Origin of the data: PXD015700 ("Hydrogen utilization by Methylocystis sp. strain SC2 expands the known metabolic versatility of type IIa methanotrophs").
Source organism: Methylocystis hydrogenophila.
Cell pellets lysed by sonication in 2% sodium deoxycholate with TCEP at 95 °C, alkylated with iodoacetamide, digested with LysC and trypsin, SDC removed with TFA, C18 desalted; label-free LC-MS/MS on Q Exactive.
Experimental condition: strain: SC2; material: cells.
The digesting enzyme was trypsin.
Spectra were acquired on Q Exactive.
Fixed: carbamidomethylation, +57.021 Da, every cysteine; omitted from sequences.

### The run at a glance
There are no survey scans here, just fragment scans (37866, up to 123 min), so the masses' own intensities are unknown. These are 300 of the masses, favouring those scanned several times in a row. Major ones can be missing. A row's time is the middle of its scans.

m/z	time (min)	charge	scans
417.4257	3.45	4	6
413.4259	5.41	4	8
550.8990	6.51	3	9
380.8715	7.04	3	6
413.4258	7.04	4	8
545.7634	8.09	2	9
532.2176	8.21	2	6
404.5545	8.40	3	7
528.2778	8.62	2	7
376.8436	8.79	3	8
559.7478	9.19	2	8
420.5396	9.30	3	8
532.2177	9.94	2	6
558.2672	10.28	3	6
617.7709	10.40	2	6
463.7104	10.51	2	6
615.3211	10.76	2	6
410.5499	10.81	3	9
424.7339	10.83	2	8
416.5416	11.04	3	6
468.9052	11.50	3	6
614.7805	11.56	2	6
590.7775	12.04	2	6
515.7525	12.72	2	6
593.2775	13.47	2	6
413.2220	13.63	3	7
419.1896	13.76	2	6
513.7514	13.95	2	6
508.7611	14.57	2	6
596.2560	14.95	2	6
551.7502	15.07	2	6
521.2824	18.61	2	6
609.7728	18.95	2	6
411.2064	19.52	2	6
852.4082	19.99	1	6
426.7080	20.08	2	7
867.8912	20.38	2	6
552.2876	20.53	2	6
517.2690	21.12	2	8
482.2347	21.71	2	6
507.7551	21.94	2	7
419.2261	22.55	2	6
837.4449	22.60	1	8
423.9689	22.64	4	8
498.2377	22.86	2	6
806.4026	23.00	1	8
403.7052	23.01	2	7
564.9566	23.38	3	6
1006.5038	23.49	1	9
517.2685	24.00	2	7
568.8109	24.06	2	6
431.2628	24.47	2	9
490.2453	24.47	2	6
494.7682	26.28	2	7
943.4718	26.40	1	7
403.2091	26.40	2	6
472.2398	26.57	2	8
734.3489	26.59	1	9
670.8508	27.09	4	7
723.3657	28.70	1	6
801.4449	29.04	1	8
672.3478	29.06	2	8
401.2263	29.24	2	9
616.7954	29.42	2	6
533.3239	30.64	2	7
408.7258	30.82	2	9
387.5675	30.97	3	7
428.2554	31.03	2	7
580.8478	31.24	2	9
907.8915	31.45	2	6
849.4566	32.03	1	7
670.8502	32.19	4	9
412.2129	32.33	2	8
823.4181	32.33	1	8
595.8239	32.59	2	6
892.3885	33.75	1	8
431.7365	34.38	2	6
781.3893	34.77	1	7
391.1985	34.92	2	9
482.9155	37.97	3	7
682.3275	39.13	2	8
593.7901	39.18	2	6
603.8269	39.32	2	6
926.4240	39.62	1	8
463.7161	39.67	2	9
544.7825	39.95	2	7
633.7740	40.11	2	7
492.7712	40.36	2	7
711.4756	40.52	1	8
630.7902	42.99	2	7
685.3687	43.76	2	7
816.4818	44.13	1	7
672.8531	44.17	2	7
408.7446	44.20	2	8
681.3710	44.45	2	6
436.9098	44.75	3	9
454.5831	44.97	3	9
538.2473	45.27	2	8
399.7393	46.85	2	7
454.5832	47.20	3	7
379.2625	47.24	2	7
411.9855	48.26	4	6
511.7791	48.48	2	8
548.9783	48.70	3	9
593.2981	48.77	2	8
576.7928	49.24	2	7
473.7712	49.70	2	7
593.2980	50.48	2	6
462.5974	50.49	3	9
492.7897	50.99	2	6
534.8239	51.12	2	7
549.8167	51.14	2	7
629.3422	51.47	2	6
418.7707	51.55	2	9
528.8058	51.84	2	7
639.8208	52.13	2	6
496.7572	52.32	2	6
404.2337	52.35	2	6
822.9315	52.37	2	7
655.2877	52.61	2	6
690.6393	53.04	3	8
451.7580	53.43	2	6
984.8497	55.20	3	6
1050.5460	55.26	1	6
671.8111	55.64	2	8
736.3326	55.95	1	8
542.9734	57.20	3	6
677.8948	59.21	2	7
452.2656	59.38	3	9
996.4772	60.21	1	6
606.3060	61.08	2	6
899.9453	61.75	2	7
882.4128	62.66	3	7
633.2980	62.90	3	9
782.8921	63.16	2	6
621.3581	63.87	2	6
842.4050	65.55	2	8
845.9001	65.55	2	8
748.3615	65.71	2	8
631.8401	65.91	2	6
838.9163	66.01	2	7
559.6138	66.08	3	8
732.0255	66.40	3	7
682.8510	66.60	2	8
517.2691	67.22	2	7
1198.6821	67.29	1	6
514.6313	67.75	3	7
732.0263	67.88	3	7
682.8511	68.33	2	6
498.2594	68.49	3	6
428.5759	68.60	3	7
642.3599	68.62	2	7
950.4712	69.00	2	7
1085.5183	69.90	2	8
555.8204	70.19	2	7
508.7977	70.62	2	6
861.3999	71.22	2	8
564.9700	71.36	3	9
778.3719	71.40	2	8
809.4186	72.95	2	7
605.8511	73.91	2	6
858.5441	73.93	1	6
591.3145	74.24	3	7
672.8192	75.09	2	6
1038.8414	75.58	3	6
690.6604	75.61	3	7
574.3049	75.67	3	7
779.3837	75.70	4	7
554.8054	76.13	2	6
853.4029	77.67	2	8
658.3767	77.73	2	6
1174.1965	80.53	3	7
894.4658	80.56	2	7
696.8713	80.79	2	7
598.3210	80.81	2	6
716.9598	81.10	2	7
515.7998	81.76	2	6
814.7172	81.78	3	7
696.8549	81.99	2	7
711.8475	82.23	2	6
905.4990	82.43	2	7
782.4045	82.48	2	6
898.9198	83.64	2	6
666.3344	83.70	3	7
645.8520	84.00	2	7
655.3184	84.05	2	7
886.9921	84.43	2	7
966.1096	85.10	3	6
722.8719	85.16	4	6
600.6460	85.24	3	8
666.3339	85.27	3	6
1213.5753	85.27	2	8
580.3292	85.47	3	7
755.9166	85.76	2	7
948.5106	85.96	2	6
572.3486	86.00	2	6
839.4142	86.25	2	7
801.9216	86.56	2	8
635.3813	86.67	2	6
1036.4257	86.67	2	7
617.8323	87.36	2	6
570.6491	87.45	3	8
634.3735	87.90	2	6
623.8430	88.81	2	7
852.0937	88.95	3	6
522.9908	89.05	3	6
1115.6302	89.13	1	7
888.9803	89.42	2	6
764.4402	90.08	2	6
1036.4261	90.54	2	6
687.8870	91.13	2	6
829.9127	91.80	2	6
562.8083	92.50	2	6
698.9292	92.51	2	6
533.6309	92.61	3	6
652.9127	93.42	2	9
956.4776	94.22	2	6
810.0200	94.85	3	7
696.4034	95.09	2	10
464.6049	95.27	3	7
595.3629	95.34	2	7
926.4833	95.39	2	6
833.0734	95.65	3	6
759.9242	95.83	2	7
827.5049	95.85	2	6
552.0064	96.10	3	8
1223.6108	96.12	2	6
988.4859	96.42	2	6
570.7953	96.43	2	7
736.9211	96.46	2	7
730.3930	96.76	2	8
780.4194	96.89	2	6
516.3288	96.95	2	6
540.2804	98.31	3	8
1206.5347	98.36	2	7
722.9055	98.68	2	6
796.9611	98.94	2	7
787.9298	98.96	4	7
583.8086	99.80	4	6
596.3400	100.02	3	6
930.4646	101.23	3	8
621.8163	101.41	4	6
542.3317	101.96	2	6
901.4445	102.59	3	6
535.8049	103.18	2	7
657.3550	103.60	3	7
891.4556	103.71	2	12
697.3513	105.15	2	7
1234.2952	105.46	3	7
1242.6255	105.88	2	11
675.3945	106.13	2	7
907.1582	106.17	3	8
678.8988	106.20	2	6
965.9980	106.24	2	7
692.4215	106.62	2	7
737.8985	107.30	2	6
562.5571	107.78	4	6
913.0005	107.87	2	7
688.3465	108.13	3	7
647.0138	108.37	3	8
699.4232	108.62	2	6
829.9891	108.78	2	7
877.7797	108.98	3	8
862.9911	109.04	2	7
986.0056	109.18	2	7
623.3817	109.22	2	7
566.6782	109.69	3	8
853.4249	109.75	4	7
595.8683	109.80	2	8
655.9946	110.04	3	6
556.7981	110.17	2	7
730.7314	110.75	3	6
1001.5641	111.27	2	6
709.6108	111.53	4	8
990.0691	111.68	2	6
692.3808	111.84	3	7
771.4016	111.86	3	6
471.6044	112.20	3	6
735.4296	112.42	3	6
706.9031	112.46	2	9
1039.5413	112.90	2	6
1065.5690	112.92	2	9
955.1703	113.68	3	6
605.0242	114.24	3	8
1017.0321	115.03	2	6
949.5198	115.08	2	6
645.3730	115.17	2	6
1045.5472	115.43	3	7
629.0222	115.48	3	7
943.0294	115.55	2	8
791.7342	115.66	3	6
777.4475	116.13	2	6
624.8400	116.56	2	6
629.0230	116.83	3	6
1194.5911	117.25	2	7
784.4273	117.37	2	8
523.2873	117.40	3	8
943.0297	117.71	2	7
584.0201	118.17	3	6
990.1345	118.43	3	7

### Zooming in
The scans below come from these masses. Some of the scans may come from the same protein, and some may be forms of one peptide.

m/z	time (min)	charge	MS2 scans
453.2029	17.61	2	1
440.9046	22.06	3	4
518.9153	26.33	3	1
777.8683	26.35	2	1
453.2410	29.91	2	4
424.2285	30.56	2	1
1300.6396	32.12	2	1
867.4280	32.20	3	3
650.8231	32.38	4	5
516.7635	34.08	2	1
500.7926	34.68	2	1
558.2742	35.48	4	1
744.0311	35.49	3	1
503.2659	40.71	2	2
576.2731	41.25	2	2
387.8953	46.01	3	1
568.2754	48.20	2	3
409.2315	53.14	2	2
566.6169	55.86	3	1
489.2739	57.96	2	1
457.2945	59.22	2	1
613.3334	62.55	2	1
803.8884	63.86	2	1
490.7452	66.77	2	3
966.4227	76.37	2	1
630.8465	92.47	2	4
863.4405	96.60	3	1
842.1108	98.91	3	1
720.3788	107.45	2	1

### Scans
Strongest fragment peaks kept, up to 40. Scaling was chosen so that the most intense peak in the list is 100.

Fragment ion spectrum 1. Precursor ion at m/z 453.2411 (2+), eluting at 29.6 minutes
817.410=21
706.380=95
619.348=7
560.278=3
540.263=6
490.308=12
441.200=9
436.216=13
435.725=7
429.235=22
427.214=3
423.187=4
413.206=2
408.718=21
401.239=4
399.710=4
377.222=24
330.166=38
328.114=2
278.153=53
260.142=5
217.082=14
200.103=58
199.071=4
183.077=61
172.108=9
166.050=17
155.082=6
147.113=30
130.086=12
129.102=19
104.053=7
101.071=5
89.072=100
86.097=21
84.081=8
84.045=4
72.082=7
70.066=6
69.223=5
Peptide candidates:
* AQSELVMK - 0.99
Labelled peaks:
* 72.082 = imm. V
* 84.045 = imm. E-H2O
* 84.081 = imm. K-NH3
* 86.097 = imm. L/I
* 101.071 = imm. Q
* 104.053 = imm. M
* 129.102 = y1-H2O
* 130.086 = y1-NH3
* 147.113 = y1
* 172.108 = a2
* 183.077 = b2-NH3
* 199.071 = int. SE-H2O
* 200.103 = b2
* 217.082 = int. SE
* 260.142 = y2-H2O
* 278.153 = y2
* 330.166 = int. SEL
* 377.222 = y3
* 408.718 = y7-H2O²⁺
* 429.235 = int. SELV
* 490.308 = y4
* 619.348 = y5
* 706.380 = y6
* 817.410 = y7-NH3

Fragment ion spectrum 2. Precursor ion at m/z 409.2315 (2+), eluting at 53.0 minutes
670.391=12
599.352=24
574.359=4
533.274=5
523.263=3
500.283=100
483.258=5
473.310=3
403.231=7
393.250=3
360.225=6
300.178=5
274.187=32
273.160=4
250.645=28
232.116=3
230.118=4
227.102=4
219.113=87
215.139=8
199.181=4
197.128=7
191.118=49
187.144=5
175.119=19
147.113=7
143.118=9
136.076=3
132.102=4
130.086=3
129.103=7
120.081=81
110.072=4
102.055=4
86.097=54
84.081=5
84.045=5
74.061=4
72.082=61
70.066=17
Peptide candidates:
* FAVPEVR - 0.99
Labelled peaks:
* 70.066 = imm. P
* 72.082 = imm. V
* 84.045 = imm. E-H2O
* 102.055 = imm. E
* 120.081 = imm. F
* 175.119 = y1
* 191.118 = a2
* 197.128 = int. VP
* 219.113 = b2
* 227.102 = int. PE
* 250.645 = y4²⁺
* 274.187 = y2
* 300.178 = y5²⁺
* 403.231 = y3
* 483.258 = y4-NH3
* 500.283 = y4
* 599.352 = y5
* 670.391 = y6

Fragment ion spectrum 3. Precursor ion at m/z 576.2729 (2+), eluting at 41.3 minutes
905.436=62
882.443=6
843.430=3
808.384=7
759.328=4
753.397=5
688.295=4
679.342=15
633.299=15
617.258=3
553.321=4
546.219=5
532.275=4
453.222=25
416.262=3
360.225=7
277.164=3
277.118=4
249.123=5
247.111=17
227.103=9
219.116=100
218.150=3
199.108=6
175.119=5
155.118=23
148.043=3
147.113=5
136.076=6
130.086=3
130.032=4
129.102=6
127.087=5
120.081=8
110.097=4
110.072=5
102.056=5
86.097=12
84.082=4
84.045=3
Peptide candidates:
* M(+15.99)VPEFGDAAAK - 0.99
Labelled peaks:
* 84.045 = imm. E-H2O
* 84.082 = imm. K-NH3
* 102.056 = imm. E
* 120.081 = imm. F
* 129.102 = y1-H2O
* 130.086 = y1-NH3
* 147.113 = y1
* 199.108 = int. PE-CO
* 218.150 = y2
* 219.116 = a2
* 227.103 = int. PE
* 247.111 = b2
* 249.123 = int. EF-CO
* 277.118 = int. EF
* 360.225 = y4
* 453.222 = y9²⁺
* 532.275 = y6
* 546.219 = int. PEFGD
* 617.258 = int. PEFGDA
* 679.342 = y7
* 808.384 = y8
* 905.436 = y9

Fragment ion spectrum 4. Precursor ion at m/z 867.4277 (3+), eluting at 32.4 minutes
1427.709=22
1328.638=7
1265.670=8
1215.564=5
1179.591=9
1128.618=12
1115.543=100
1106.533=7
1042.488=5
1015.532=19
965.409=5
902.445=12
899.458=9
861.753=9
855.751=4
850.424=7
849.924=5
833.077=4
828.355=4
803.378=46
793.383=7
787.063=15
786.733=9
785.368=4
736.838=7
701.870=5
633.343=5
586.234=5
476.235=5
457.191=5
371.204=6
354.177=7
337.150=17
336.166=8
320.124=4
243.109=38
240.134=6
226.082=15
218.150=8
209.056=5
Peptide candidates:
* NQKPETEYHAHHILVPTEEEAK - 0.90
Labelled peaks:
* 218.150 = y2
* 226.082 = b2-NH3
* 243.109 = b2
* 354.177 = b3-NH3
* 371.204 = b3
* 457.191 = int. PETE
* 476.235 = y4
* 586.234 = int. PTEEE
* 633.343 = y11²⁺
* 701.870 = y12²⁺
* 736.838 = b12²⁺
* 785.368 = y7-H2O
* 786.733 = y20³⁺
* 787.063 = y20³⁺ iso1
* 793.383 = b13²⁺
* 803.378 = y7
* 849.924 = b14²⁺
* 850.424 = b14²⁺ iso1
* 861.753 = parent-NH3³⁺
* 899.458 = b15²⁺
* 902.445 = y8
* 1015.532 = y9
* 1106.533 = y19-H2O²⁺
* 1115.543 = y19²⁺
* 1128.618 = y10
* 1179.591 = y20²⁺
* 1265.670 = y11

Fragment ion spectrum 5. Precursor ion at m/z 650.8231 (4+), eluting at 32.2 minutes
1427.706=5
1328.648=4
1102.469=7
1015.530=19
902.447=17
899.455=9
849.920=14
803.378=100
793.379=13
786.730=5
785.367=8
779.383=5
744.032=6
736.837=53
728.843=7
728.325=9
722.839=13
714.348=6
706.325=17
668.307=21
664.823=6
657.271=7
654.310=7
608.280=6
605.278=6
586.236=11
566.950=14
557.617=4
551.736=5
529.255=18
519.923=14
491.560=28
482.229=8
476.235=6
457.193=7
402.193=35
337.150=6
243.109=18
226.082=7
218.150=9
The same neutral mass as scan 4, in a different charge state and at about the same time. The peaks in common include scan 4's b14²⁺, b15²⁺, y2, y4, y7, y8, y9 and y20³⁺.
Peptide candidates:
* NQKPETEYHAHHILVPTEEEAK - 0.99
Labelled peaks:
* 218.150 = y2
* 226.082 = b2-NH3
* 243.109 = b2
* 402.193 = y7²⁺
* 457.193 = int. PETE
* 476.235 = y4
* 491.560 = b12³⁺
* 529.255 = b13³⁺
* 566.950 = b14³⁺
* 586.236 = int. PTEEE
* 605.278 = y5
* 657.271 = int. PTEEEA
* 668.307 = b11²⁺
* 706.325 = y6
* 728.325 = b12-NH3²⁺
* 736.837 = b12²⁺
* 744.032 = y19³⁺
* 785.367 = y7-H2O
* 786.730 = y20³⁺
* 793.379 = b13²⁺
* 803.378 = y7
* 849.920 = b14²⁺
* 899.455 = b15²⁺
* 902.447 = y8
* 1015.530 = y9

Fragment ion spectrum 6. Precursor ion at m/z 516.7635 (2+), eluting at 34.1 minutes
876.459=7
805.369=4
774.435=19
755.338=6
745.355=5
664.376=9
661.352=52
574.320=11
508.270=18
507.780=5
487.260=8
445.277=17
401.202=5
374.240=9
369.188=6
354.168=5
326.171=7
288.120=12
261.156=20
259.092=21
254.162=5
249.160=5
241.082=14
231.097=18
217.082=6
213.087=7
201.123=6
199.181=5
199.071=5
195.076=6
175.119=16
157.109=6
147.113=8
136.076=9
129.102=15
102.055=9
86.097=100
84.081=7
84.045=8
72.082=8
Peptide candidates:
* EEISEALNK - 0.99
Labelled peaks:
* 84.045 = imm. E-H2O
* 84.081 = imm. K-NH3
* 86.097 = imm. L/I
* 102.055 = a1
* 129.102 = y1-H2O
* 147.113 = y1
* 199.071 = int. SE-H2O
* 201.123 = int. IS
* 217.082 = int. SE
* 231.097 = a2
* 241.082 = b2-H2O
* 259.092 = b2
* 261.156 = y2
* 288.120 = int. SEA
* 354.168 = b3-H2O
* 374.240 = y3
* 401.202 = int. ISEA
* 445.277 = y4
* 574.320 = y5
* 661.352 = y6
* 774.435 = y7

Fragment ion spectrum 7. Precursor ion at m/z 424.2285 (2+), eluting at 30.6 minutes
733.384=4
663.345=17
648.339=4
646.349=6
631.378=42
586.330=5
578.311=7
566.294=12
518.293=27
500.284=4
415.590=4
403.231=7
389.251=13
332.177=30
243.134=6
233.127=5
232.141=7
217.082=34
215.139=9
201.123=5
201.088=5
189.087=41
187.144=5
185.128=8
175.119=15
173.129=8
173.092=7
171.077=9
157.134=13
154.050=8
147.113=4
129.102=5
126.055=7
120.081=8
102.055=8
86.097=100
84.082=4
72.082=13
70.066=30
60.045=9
Peptide candidates:
* SEIETLR - 0.75
* anything else - 0.25
Labelled peaks:
* 60.045 = a1
* 86.097 = imm. L/I
* 102.055 = imm. E
* 175.119 = y1
* 187.144 = int. TL-CO
* 189.087 = a2
* 215.139 = int. TL
* 217.082 = b2
* 243.134 = int. EI
* 389.251 = y3
* 500.284 = y4-H2O
* 518.293 = y4
* 631.378 = y5

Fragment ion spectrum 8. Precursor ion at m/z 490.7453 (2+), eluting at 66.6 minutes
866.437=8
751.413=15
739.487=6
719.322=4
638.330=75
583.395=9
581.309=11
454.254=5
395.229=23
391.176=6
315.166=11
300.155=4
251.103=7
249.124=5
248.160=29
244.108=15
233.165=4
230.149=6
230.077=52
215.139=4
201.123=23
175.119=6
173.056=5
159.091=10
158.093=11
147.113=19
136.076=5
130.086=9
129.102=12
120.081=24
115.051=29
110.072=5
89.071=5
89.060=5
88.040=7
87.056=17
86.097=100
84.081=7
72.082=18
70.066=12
Peptide candidates:
* GGDLGWFTK - 0.99
Labelled peaks:
* 84.081 = imm. K-NH3
* 86.097 = imm. L/I
* 87.056 = a2
* 88.040 = imm. D
* 115.051 = b2
* 120.081 = imm. F
* 129.102 = y1-H2O
* 130.086 = y1-NH3
* 147.113 = y1
* 159.091 = imm. W
* 173.056 = int. GD
* 230.077 = b3
* 230.149 = y2-H2O
* 244.108 = int. GW
* 248.160 = y2
* 249.124 = int. FT
* 391.176 = int. GWF
* 395.229 = y3
* 581.309 = y4
* 638.330 = y5
* 751.413 = y6
* 866.437 = y7

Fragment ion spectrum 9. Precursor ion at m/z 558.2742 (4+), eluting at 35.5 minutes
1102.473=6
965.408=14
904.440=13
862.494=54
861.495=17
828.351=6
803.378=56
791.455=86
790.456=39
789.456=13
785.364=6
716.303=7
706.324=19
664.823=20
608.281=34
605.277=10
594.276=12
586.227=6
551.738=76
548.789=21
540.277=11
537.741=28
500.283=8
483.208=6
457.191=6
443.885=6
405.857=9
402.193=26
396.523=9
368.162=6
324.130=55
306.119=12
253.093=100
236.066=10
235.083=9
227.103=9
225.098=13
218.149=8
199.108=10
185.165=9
Compared with scan 4, the neutral mass is about 370.19 Da lighter. The peaks in common include that scan's y2 and y7. Shifted by that mass, divided by the ion's charge: that scan's b12²⁺ to 551.738 (b9²⁺ here), b13²⁺ to 608.281 (b10²⁺ here), b14²⁺ to 664.823 (b11²⁺ here).
Peptide candidates:
* PETEYHAHHILVPTEEEAK - 0.99
Labelled peaks:
* 199.108 = a2
* 218.149 = y2
* 227.103 = b2
* 368.162 = b9³⁺
* 402.193 = y7²⁺
* 405.857 = b10³⁺
* 457.191 = b4
* 483.208 = b8²⁺
* 551.738 = b9²⁺
* 605.277 = y5
* 608.281 = b10²⁺
* 664.823 = b11²⁺
* 706.324 = y6
* 785.364 = y7-H2O
* 803.378 = y7
* 828.351 = b7
* 965.408 = b8
* 1102.473 = b9

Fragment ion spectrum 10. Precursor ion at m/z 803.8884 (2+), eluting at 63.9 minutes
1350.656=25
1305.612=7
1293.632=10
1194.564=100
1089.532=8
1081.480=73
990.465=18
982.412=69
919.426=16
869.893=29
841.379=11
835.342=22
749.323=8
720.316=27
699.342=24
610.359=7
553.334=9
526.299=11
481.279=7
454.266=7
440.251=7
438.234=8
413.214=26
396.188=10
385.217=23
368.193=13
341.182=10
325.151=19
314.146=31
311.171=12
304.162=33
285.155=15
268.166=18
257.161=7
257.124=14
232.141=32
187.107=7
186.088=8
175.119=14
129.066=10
Peptide candidates:
* GAQGVIVFDTAEDER - 0.99
Labelled peaks:
* 129.066 = b2
* 175.119 = y1
* 186.088 = int. QG
* 257.124 = b3
* 285.155 = int. QGV
* 304.162 = y2
* 314.146 = b4
* 385.217 = a5
* 396.188 = b5-NH3
* 413.214 = b5
* 526.299 = b6
* 720.316 = y6
* 835.342 = y7
* 982.412 = y8
* 1081.480 = y9
* 1194.564 = y10
* 1293.632 = y11
* 1350.656 = y12

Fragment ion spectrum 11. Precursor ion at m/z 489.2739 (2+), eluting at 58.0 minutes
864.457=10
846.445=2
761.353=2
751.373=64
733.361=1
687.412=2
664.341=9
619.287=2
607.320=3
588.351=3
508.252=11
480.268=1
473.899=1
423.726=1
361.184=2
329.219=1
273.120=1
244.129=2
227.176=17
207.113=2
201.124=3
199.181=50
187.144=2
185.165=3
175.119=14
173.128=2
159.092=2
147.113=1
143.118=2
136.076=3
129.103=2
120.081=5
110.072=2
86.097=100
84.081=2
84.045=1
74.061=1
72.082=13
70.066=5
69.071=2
Peptide candidates:
* ILSGVFADR - 0.99
Labelled peaks:
* 72.082 = imm. V
* 86.097 = imm. L/I
* 120.081 = imm. F
* 173.128 = int. LS-CO
* 175.119 = y1
* 199.181 = a2
* 201.124 = int. LS
* 227.176 = b2
* 244.129 = int. SGV
* 273.120 = y2-NH3
* 361.184 = y3
* 423.726 = y8-H2O²⁺
* 480.268 = parent-H2O²⁺
* 508.252 = y4
* 607.320 = y5
* 664.341 = y6
* 733.361 = y7-H2O
* 751.373 = y7
* 846.445 = y8-H2O
* 864.457 = y8

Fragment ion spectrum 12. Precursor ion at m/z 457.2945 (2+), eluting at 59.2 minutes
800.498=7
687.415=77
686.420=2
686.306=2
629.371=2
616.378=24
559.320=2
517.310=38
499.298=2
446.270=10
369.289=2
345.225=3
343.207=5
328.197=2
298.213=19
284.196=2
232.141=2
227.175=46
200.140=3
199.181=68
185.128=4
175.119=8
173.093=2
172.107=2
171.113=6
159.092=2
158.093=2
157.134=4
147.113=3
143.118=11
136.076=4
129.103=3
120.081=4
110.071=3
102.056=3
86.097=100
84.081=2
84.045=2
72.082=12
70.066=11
Peptide candidates:
* LLAVATIGR - 0.99
Labelled peaks:
* 72.082 = imm. V
* 86.097 = imm. L/I
* 143.118 = int. AV-CO
* 157.134 = int. LA-CO
* 158.093 = y1-NH3
* 171.113 = int. AV
* 173.093 = int. AT
* 175.119 = y1
* 185.128 = int. LA
* 199.181 = a2
* 227.175 = b2
* 232.141 = y2
* 284.196 = int. LAV
* 298.213 = b3
* 328.197 = y3-NH3
* 345.225 = y3
* 446.270 = y4
* 499.298 = y5-H2O
* 517.310 = y5
* 616.378 = y6
* 687.415 = y7
* 800.498 = y8

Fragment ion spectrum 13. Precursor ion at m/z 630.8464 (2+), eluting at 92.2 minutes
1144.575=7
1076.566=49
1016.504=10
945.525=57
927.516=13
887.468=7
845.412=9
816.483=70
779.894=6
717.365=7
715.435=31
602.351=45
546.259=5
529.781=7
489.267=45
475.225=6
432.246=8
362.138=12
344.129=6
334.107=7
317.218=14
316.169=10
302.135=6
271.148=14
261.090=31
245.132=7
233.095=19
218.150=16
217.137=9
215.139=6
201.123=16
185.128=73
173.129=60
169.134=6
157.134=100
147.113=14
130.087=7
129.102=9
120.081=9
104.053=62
Peptide candidates:
* ALMETLLGDVAK - 0.99
Labelled peaks:
* 104.053 = imm. M
* 129.102 = y1-H2O
* 130.087 = y1-NH3
* 147.113 = y1
* 157.134 = a2
* 185.128 = b2
* 201.123 = y2-NH3
* 215.139 = int. TL
* 217.137 = int. LM-CO
* 218.150 = y2
* 233.095 = int. ME-CO
* 245.132 = int. LM
* 261.090 = int. ME
* 316.169 = b3
* 317.218 = y3
* 344.129 = int. MET-H2O
* 362.138 = int. MET
* 432.246 = y4
* 475.225 = int. LMET
* 489.267 = y5
* 529.781 = y10-H2O²⁺
* 546.259 = b5
* 602.351 = y6
* 715.435 = y7
* 816.483 = y8
* 927.516 = y9-H2O
* 945.525 = y9
* 1076.566 = y10

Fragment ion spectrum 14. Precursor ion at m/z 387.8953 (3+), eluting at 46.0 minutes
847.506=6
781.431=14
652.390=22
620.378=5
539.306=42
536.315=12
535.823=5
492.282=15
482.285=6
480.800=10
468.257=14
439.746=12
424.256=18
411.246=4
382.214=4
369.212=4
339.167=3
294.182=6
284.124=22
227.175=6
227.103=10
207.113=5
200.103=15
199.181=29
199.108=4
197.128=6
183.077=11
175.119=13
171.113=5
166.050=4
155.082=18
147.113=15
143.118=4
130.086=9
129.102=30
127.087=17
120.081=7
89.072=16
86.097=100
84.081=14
Peptide candidates:
* ILGPEIGAHVR - 0.99
Labelled peaks:
* 86.097 = imm. L/I
* 127.087 = int. GP-CO
* 143.118 = int. LG-CO
* 155.082 = int. GP
* 171.113 = int. LG
* 175.119 = y1
* 199.108 = int. PE-CO
* 199.181 = a2
* 227.103 = int. PE
* 227.175 = b2
* 284.124 = int. GPE
* 411.246 = y3
* 439.746 = y8²⁺
* 468.257 = y9²⁺
* 482.285 = y4
* 492.282 = b5-H2O
* 539.306 = y5
* 652.390 = y6
* 781.431 = y7

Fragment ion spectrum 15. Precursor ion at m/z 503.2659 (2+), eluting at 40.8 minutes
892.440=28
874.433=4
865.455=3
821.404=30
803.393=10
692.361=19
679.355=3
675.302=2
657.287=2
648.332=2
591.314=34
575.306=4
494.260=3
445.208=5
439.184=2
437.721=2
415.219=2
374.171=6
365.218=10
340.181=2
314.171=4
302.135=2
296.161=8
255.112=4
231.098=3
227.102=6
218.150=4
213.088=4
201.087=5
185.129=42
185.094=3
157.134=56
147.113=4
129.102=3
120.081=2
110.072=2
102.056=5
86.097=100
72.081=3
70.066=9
Peptide candidates:
* LAETPEFAK - 0.99
Labelled peaks:
* 70.066 = imm. P
* 86.097 = imm. L/I
* 102.056 = imm. E
* 120.081 = imm. F
* 129.102 = y1-H2O
* 147.113 = y1
* 157.134 = a2
* 185.129 = b2
* 201.087 = int. AE
* 213.088 = int. ET-H2O
* 218.150 = y2
* 227.102 = int. PE
* 231.098 = int. ET
* 296.161 = y5²⁺
* 302.135 = int. AET
* 314.171 = b3
* 365.218 = y3
* 374.171 = int. PEF
* 415.219 = b4
* 437.721 = y8-H2O²⁺
* 445.208 = int. PEFA
* 494.260 = y4
* 591.314 = y5
* 692.361 = y6
* 803.393 = y7-H2O
* 821.404 = y7
* 874.433 = y8-H2O
* 892.440 = y8

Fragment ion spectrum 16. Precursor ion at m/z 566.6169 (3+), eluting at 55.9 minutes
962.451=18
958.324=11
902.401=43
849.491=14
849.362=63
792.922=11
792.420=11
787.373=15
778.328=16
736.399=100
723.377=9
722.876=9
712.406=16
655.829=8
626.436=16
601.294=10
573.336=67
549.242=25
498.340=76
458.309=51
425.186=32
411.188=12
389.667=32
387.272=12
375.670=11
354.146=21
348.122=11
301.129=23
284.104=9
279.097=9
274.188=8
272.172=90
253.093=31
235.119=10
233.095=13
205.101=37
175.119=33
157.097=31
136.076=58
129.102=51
Peptide candidates:
* YHPHGDAAIYDALVR - 0.99
Labelled peaks:
* 136.076 = imm. Y
* 175.119 = y1
* 235.119 = int. HP
* 274.188 = y2
* 279.097 = int. YD
* 301.129 = b2
* 354.146 = b6²⁺
* 387.272 = y3
* 389.667 = b7²⁺
* 425.186 = b8²⁺
* 458.309 = y4
* 549.242 = int. PHGDAA
* 573.336 = y5
* 736.399 = y6
* 778.328 = b7
* 849.362 = b8
* 849.491 = y7
* 962.451 = b9

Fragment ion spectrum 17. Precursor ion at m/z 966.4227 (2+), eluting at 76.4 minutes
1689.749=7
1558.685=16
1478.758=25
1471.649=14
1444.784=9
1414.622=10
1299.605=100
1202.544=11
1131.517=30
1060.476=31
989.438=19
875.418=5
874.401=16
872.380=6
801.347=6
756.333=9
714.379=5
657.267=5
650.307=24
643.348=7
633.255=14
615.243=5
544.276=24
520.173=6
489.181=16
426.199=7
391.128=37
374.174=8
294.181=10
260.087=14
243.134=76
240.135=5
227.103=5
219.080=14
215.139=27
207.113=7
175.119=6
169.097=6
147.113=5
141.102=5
Peptide candidates:
* LEMSGDPAAADCAVSYFK - 0.90
Labelled peaks:
* 141.102 = int. PA-CO
* 147.113 = y1
* 169.097 = int. PA
* 215.139 = a2
* 219.080 = int. MS
* 240.135 = int. PAA
* 243.134 = b2
* 260.087 = int. SGD
* 294.181 = y2
* 374.174 = b3
* 391.128 = int. MSGD
* 426.199 = int. PAAAD
* 544.276 = y4
* 615.243 = b6-H2O
* 633.255 = b6
* 643.348 = y5
* 650.307 = y12²⁺
* 714.379 = y6
* 801.347 = b8
* 872.380 = b9
* 989.438 = y8
* 1060.476 = y9
* 1131.517 = y10
* 1202.544 = y11
* 1299.605 = y12
* 1414.622 = y13
* 1471.649 = y14
* 1558.685 = y15

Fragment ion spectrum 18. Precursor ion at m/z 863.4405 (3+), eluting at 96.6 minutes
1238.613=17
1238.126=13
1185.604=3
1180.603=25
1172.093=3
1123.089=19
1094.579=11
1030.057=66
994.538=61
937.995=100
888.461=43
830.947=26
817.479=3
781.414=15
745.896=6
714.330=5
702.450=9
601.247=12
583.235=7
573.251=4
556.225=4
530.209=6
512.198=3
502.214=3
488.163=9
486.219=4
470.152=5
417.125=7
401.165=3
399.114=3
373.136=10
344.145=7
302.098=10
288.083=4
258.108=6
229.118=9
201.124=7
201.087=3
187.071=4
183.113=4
Peptide candidates:
* LDDGEAIVDVATATERDDVLLTTR - 0.99
Labelled peaks:
* 187.071 = int. GE
* 201.087 = int. EA
* 201.124 = a2
* 229.118 = b2
* 258.108 = int. GEA
* 288.083 = int. DDG
* 302.098 = int. DGE
* 344.145 = b3
* 373.136 = int. DGEA
* 401.165 = b4
* 417.125 = int. DDGE
* 502.214 = a5
* 512.198 = b5-H2O
* 530.209 = b5
* 573.251 = a6
* 583.235 = b6-H2O
* 601.247 = b6
* 702.450 = y6
* 714.330 = b7
* 745.896 = y13²⁺
* 781.414 = y14²⁺
* 817.479 = y7
* 830.947 = y15²⁺
* 888.461 = y16²⁺
* 937.995 = y17²⁺
* 994.538 = y18²⁺
* 1030.057 = y19²⁺
* 1094.579 = y20²⁺
* 1123.089 = y21²⁺
* 1172.093 = y22-NH3²⁺
* 1180.603 = y22²⁺
* 1238.126 = y23²⁺

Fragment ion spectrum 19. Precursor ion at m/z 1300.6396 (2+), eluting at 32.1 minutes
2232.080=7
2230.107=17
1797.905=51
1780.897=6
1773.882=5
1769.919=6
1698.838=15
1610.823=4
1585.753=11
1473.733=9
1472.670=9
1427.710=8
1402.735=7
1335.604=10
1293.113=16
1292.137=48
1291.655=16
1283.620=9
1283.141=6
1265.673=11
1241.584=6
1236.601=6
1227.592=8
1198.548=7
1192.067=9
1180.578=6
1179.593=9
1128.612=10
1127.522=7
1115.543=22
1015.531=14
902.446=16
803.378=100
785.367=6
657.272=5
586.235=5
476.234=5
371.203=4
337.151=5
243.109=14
The same neutral mass as scan 5, at another charge and at about the same time. Recurring here: scan 5's b2, y4, y7, y8 and y9.
Peptide candidates:
* NQKPETEYHAHHILVPTEEEAK - 0.99
Labelled peaks:
* 243.109 = b2
* 371.203 = b3
* 476.234 = y4
* 586.235 = int. PTEEE
* 657.272 = int. PTEEEA
* 785.367 = y7-H2O
* 803.378 = y7
* 902.446 = y8
* 1015.531 = y9
* 1115.543 = y19²⁺
* 1127.522 = b9
* 1128.612 = y10
* 1179.593 = y20²⁺
* 1192.067 = b20²⁺
* 1198.548 = b10
* 1227.592 = b21²⁺
* 1265.673 = y11
* 1292.137 = parent-NH3²⁺
* 1335.604 = b11
* 1402.735 = y12
* 1472.670 = b12
* 1585.753 = b13
* 1610.823 = y14
* 1698.838 = b14
* 1769.919 = a15
* 1773.882 = y15
* 1797.905 = b15

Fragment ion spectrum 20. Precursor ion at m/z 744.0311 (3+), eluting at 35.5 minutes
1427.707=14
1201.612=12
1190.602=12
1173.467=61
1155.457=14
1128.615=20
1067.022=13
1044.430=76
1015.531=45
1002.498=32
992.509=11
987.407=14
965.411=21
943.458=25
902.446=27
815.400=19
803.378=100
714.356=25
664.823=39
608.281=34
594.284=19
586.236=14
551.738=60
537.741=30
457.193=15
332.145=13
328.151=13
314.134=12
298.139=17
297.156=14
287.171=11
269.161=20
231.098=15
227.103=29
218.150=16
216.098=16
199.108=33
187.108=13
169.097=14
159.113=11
Same neutral mass as scan 9, at another charge and at about the same time. The peaks in common include that scan's b2, b4, b8, b9²⁺, b10²⁺, b11²⁺, y2 and y7.
Peptide candidates:
* PETEYHAHHILVPTEEEAK - 0.99
Labelled peaks:
* 199.108 = a2
* 218.150 = y2
* 227.103 = b2
* 231.098 = int. ET
* 328.151 = b3
* 457.193 = b4
* 551.738 = b9²⁺
* 586.236 = int. PTEEE
* 608.281 = b10²⁺
* 664.823 = b11²⁺
* 714.356 = b12²⁺
* 803.378 = y7
* 902.446 = y8
* 943.458 = y16-NH3²⁺
* 965.411 = b8
* 1002.498 = y17²⁺
* 1015.531 = y9
* 1067.022 = y18²⁺
* 1128.615 = y10
* 1427.707 = b12

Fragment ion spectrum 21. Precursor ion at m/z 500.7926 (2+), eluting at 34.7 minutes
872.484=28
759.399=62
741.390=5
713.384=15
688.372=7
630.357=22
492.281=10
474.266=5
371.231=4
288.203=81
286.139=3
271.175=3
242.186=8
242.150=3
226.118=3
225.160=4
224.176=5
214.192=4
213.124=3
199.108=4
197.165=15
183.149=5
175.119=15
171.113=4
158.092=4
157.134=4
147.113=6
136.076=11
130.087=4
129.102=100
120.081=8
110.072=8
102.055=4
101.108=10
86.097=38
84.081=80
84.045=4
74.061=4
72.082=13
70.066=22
Peptide candidates:
* KIEGVADLR - 0.99
Labelled peaks:
* 72.082 = imm. V
* 84.045 = imm. E-H2O
* 84.081 = imm. K-NH3
* 86.097 = imm. L/I
* 101.108 = a1
* 102.055 = imm. E
* 158.092 = y1-NH3
* 171.113 = int. VA
* 175.119 = y1
* 214.192 = a2
* 224.176 = b2-H2O
* 225.160 = b2-NH3
* 242.186 = b2
* 271.175 = y2-NH3
* 286.139 = int. EGV
* 288.203 = y2
* 371.231 = b3
* 474.266 = y4
* 492.281 = parent-NH3²⁺
* 630.357 = y6
* 713.384 = b7
* 741.390 = y7-H2O
* 759.399 = y7
* 872.484 = y8

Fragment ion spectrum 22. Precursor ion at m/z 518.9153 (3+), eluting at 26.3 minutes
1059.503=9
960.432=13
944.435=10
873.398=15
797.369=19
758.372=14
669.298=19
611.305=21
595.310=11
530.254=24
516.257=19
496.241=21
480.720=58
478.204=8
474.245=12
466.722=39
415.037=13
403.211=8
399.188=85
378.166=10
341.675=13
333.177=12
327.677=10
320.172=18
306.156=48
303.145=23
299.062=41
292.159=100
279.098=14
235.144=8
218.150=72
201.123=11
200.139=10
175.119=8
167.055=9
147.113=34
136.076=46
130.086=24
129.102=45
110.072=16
Peptide candidates:
* YRPGHADYVYDAK - 0.99
Labelled peaks:
* 110.072 = imm. H
* 129.102 = y1-H2O
* 130.086 = y1-NH3
* 136.076 = imm. Y
* 147.113 = y1
* 200.139 = y2-H2O
* 201.123 = y2-NH3
* 218.150 = y2
* 279.098 = int. DY
* 303.145 = b2-NH3
* 306.156 = b5²⁺
* 320.172 = b2
* 333.177 = y3
* 341.675 = b6²⁺
* 378.166 = int. DYV
* 399.188 = b7²⁺
* 474.245 = b4
* 478.204 = int. PGHAD
* 480.720 = b8²⁺
* 496.241 = y4
* 530.254 = b9²⁺
* 595.310 = y5
* 611.305 = b5
* 669.298 = b11²⁺
* 758.372 = y6
* 797.369 = b7
* 873.398 = y7
* 944.435 = y8
* 960.432 = b8
* 1059.503 = b9

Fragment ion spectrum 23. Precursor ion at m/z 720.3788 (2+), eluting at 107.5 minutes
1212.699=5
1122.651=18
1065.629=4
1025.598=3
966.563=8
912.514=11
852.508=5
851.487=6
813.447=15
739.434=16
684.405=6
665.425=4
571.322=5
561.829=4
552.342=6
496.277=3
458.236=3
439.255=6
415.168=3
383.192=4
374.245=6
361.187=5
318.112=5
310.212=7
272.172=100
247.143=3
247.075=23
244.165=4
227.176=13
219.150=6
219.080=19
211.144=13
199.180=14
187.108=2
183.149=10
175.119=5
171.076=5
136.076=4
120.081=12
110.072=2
Peptide candidates:
* DMAPLVELIADPR - 0.99
Labelled peaks:
* 175.119 = y1
* 183.149 = int. PL-CO
* 199.180 = int. LI-CO
* 211.144 = int. PL
* 219.080 = a2
* 227.176 = int. LI
* 247.075 = b2
* 272.172 = y2
* 310.212 = int. PLV
* 318.112 = b3
* 415.168 = b4
* 439.255 = int. PLVE
* 458.236 = y4
* 552.342 = int. PLVEL
* 561.829 = y10²⁺
* 571.322 = y5
* 665.425 = int. PLVELI
* 684.405 = y6
* 813.447 = y7
* 912.514 = y8
* 1025.598 = y9
* 1122.651 = y10

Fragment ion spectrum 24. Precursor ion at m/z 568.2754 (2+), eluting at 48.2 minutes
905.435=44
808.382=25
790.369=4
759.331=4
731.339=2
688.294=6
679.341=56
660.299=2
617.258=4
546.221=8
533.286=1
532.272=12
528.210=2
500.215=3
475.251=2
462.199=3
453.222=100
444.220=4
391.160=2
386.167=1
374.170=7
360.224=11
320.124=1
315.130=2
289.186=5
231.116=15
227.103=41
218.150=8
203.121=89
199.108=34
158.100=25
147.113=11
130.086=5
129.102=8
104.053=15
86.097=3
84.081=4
Compared with scan 3, the neutral mass is about 16.00 Da lighter. Recurring here: that scan's y1, y2, y4, y6, y7, y8, y9 and y9²⁺. Moved by the same mass: that scan's b2 to 231.116.
Peptide candidates:
* MVPEFGDAAAK - 0.99
Labelled peaks:
* 84.081 = imm. K-NH3
* 104.053 = imm. M
* 129.102 = y1-H2O
* 130.086 = y1-NH3
* 147.113 = y1
* 199.108 = int. PE-CO
* 203.121 = a2
* 218.150 = y2
* 227.103 = int. PE
* 231.116 = b2
* 289.186 = y3
* 315.130 = int. GDAA
* 320.124 = int. FGD
* 360.224 = y4
* 374.170 = int. PEF
* 391.160 = int. FGDA
* 444.220 = y9-H2O²⁺
* 453.222 = y9²⁺
* 475.251 = y5
* 532.272 = y6
* 546.221 = int. PEFGD
* 617.258 = int. PEFGDA
* 679.341 = y7
* 790.369 = y8-H2O
* 808.382 = y8
* 905.435 = y9

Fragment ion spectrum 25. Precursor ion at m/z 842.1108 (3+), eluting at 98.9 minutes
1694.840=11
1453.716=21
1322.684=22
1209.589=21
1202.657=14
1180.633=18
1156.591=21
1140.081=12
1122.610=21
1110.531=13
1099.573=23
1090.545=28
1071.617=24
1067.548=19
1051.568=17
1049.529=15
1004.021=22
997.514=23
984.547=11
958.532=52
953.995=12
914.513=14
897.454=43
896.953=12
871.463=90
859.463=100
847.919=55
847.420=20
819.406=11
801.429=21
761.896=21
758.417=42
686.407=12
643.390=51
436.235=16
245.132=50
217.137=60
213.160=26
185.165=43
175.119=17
Peptide candidates:
* LVASFPVGHGDEIMLVTDGGQLIR - 0.90
Labelled peaks:
* 175.119 = y1
* 185.165 = a2
* 213.160 = b2
* 643.390 = y6
* 758.417 = y7
* 859.463 = y8
* 896.953 = y17-H2O²⁺
* 897.454 = y17-NH3²⁺
* 958.532 = y9
* 1004.021 = y19²⁺
* 1071.617 = y10
* 1156.591 = y22²⁺
* 1202.657 = y11
* 1209.589 = b12
* 1322.684 = b13
* 1453.716 = b14
Probably mixed in: MLVGESLVGDGNEVAHIDLIMGPR/3 at m/z 841.43, with b2 245.132, y6 686.407, y7 801.429, y8 914.513, y9 1051.568, y10 1122.610

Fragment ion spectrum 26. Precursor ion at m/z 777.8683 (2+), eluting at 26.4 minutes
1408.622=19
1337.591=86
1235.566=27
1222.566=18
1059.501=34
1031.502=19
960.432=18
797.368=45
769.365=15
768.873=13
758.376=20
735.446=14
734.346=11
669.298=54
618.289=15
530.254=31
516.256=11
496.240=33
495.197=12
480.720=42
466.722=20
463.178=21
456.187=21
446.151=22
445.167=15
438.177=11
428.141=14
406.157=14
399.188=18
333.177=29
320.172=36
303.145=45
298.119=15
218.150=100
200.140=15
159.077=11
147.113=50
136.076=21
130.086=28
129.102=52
Same neutral mass as scan 22, in a different charge state and at about the same time. The peaks in common include that scan's b9, b9²⁺, b11²⁺, y1, y2, y3, y4 and y6.
Peptide candidates:
* YRPGHADYVYDAK - 0.99
Labelled peaks:
* 129.102 = y1-H2O
* 130.086 = y1-NH3
* 136.076 = imm. Y
* 147.113 = y1
* 200.140 = y2-H2O
* 218.150 = y2
* 303.145 = b2-NH3
* 320.172 = b2
* 333.177 = y3
* 399.188 = b7²⁺
* 480.720 = b8²⁺
* 496.240 = y4
* 530.254 = b9²⁺
* 618.289 = y11²⁺
* 669.298 = b11²⁺
* 758.376 = y6
* 797.368 = b7
* 960.432 = b8
* 1031.502 = a9
* 1059.501 = b9
* 1222.566 = b10
* 1235.566 = y11
* 1337.591 = b11
* 1408.622 = b12

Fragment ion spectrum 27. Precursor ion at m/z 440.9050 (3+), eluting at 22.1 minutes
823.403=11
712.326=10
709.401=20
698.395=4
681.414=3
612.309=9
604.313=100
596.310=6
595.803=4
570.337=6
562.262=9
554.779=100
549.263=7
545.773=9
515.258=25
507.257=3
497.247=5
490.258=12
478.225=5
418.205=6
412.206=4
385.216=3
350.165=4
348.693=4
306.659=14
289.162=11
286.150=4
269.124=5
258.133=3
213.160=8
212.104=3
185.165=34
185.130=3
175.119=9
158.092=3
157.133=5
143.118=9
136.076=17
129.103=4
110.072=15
Peptide candidates: no confident match

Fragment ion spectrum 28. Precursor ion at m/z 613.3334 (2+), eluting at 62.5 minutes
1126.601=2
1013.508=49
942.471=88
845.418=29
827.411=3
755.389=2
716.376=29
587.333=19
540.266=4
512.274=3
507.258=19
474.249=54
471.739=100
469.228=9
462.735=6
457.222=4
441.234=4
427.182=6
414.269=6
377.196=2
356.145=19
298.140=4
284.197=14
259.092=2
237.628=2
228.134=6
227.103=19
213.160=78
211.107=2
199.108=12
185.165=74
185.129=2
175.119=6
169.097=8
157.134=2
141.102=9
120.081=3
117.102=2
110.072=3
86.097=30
Peptide candidates:
* VIAPEEIPMAR - 0.99
Labelled peaks:
* 86.097 = imm. L/I
* 141.102 = int. AP-CO
* 157.134 = int. IA-CO
* 169.097 = int. AP
* 175.119 = y1
* 185.129 = int. IA
* 185.165 = a2
* 199.108 = int. PE-CO
* 213.160 = b2
* 227.103 = int. PE
* 259.092 = int. EE
* 284.197 = b3
* 298.140 = int. APE
* 356.145 = int. PEE
* 377.196 = y3
* 427.182 = int. APEE
* 457.222 = y4-NH3
* 462.735 = y8-H2O²⁺
* 469.228 = int. PEEI
* 471.739 = y8²⁺
* 474.249 = y4
* 507.258 = y9²⁺
* 587.333 = y5
* 716.376 = y6
* 827.411 = y7-H2O
* 845.418 = y7
* 942.471 = y8
* 1013.508 = y9
* 1126.601 = y10

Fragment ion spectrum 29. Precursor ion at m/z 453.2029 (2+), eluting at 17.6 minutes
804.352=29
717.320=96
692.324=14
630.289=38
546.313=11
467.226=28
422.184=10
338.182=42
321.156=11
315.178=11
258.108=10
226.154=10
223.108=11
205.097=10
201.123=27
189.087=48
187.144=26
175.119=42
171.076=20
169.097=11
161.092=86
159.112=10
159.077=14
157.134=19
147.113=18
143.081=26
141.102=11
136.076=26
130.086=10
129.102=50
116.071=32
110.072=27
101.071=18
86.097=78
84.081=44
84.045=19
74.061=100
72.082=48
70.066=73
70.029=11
Peptide candidates:
* TSSYEYR - 0.99
Labelled peaks:
* 74.061 = a1
* 84.045 = imm. E-H2O
* 136.076 = imm. Y
* 161.092 = a2
* 171.076 = b2-H2O
* 175.119 = y1
* 189.087 = b2
* 258.108 = b3-H2O
* 321.156 = y2-NH3
* 338.182 = y2
* 467.226 = y3
* 630.289 = y4
* 717.320 = y5
* 804.352 = y6

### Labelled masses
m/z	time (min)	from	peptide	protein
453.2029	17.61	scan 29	TSSYEYR	gyrA
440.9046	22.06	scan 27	unlabelled	-
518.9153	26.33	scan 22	YRPGHADYVYDAK	aroC
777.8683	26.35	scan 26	YRPGHADYVYDAK	aroC
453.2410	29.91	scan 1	AQSELVMK	Parvulin-like PPIase (A0ABX6EHL8)
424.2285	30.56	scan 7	SEIETLR (uncertain)	gyrA, if the peptide is right
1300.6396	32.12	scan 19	NQKPETEYHAHHILVPTEEEAK	Parvulin-like PPIase (A0ABX6EHL8)
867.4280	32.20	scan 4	NQKPETEYHAHHILVPTEEEAK	Parvulin-like PPIase (A0ABX6EHL8)
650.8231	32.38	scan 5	NQKPETEYHAHHILVPTEEEAK	Parvulin-like PPIase (A0ABX6EHL8)
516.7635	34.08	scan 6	EEISEALNK	gyrA
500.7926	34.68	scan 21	KIEGVADLR	gyrA
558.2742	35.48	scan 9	PETEYHAHHILVPTEEEAK	Parvulin-like PPIase (A0ABX6EHL8)
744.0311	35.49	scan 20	PETEYHAHHILVPTEEEAK	Parvulin-like PPIase (A0ABX6EHL8)
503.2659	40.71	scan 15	LAETPEFAK	Parvulin-like PPIase (A0ABX6EHL8)
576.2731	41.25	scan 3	M(+15.99)VPEFGDAAAK	Parvulin-like PPIase (A0ABX6EHL8)
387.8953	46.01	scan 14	ILGPEIGAHVR	Pyridine nucleotide-disulfide oxidoreductase (A0A3G8M6R3)
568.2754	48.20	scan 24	MVPEFGDAAAK	Parvulin-like PPIase (A0ABX6EHL8)
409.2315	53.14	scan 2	FAVPEVR	gyrA
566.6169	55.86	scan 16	YHPHGDAAIYDALVR	gyrA
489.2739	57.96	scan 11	ILSGVFADR	aroC
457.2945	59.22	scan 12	LLAVATIGR	Pyridine nucleotide-disulfide oxidoreductase (A0A3G8M6R3)
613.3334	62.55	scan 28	VIAPEEIPMAR	Pyridine nucleotide-disulfide oxidoreductase (A0A3G8M6R3)
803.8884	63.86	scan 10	GAQGVIVFDTAEDER	a variant or close relative of gyrA
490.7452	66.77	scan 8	GGDLGWFTK	Parvulin-like PPIase (A0ABX6EHL8)
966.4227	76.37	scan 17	LEMSGDPAAADCAVSYFK	Pyridine nucleotide-disulfide oxidoreductase (A0A3G8M6R3)
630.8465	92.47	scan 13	ALMETLLGDVAK	Parvulin-like PPIase (A0ABX6EHL8)
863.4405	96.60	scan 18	LDDGEAIVDVATATERDDVLLTTR	gyrA
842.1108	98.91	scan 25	LVASFPVGHGDEIMLVTDGGQLIR	gyrA
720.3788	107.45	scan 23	DMAPLVELIADPR	gyrA

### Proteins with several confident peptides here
- Scans 1, 3, 4, 5, 8, 9, 13, 15, 19, 20 and 24: 7 peptides of Parvulin-like PPIase (F7D13_04555, A0ABX6EHL8, Methylocystis rosea). These scans cover residues 96-104, 113-124, 142-163, 190-198, 201-211 and 258-265 of its 300 residues.
- Scans 2, 6, 10, 16, 18, 21, 23, 25 and 29: 9 peptides of DNA gyrase subunit A (gyrA, A0ABX6ED46, Methylocystis rosea) or of its close relatives. Scan 7 may belong here too.
- Scans 11, 22 and 26: 2 peptides of Chorismate synthase (aroC, A0A3G8M6P7, Methylocystis rosea). These scans cover residues 67-75 and 107-119 of its 360 residues.
- Scans 12, 14, 17 and 28: 4 peptides of Pyridine nucleotide-disulfide oxidoreductase (EHO51_09135, A0A3G8M6R3, Methylocystis rosea). These scans cover residues 298-319, 464-481 and 485-493 of its 517 residues.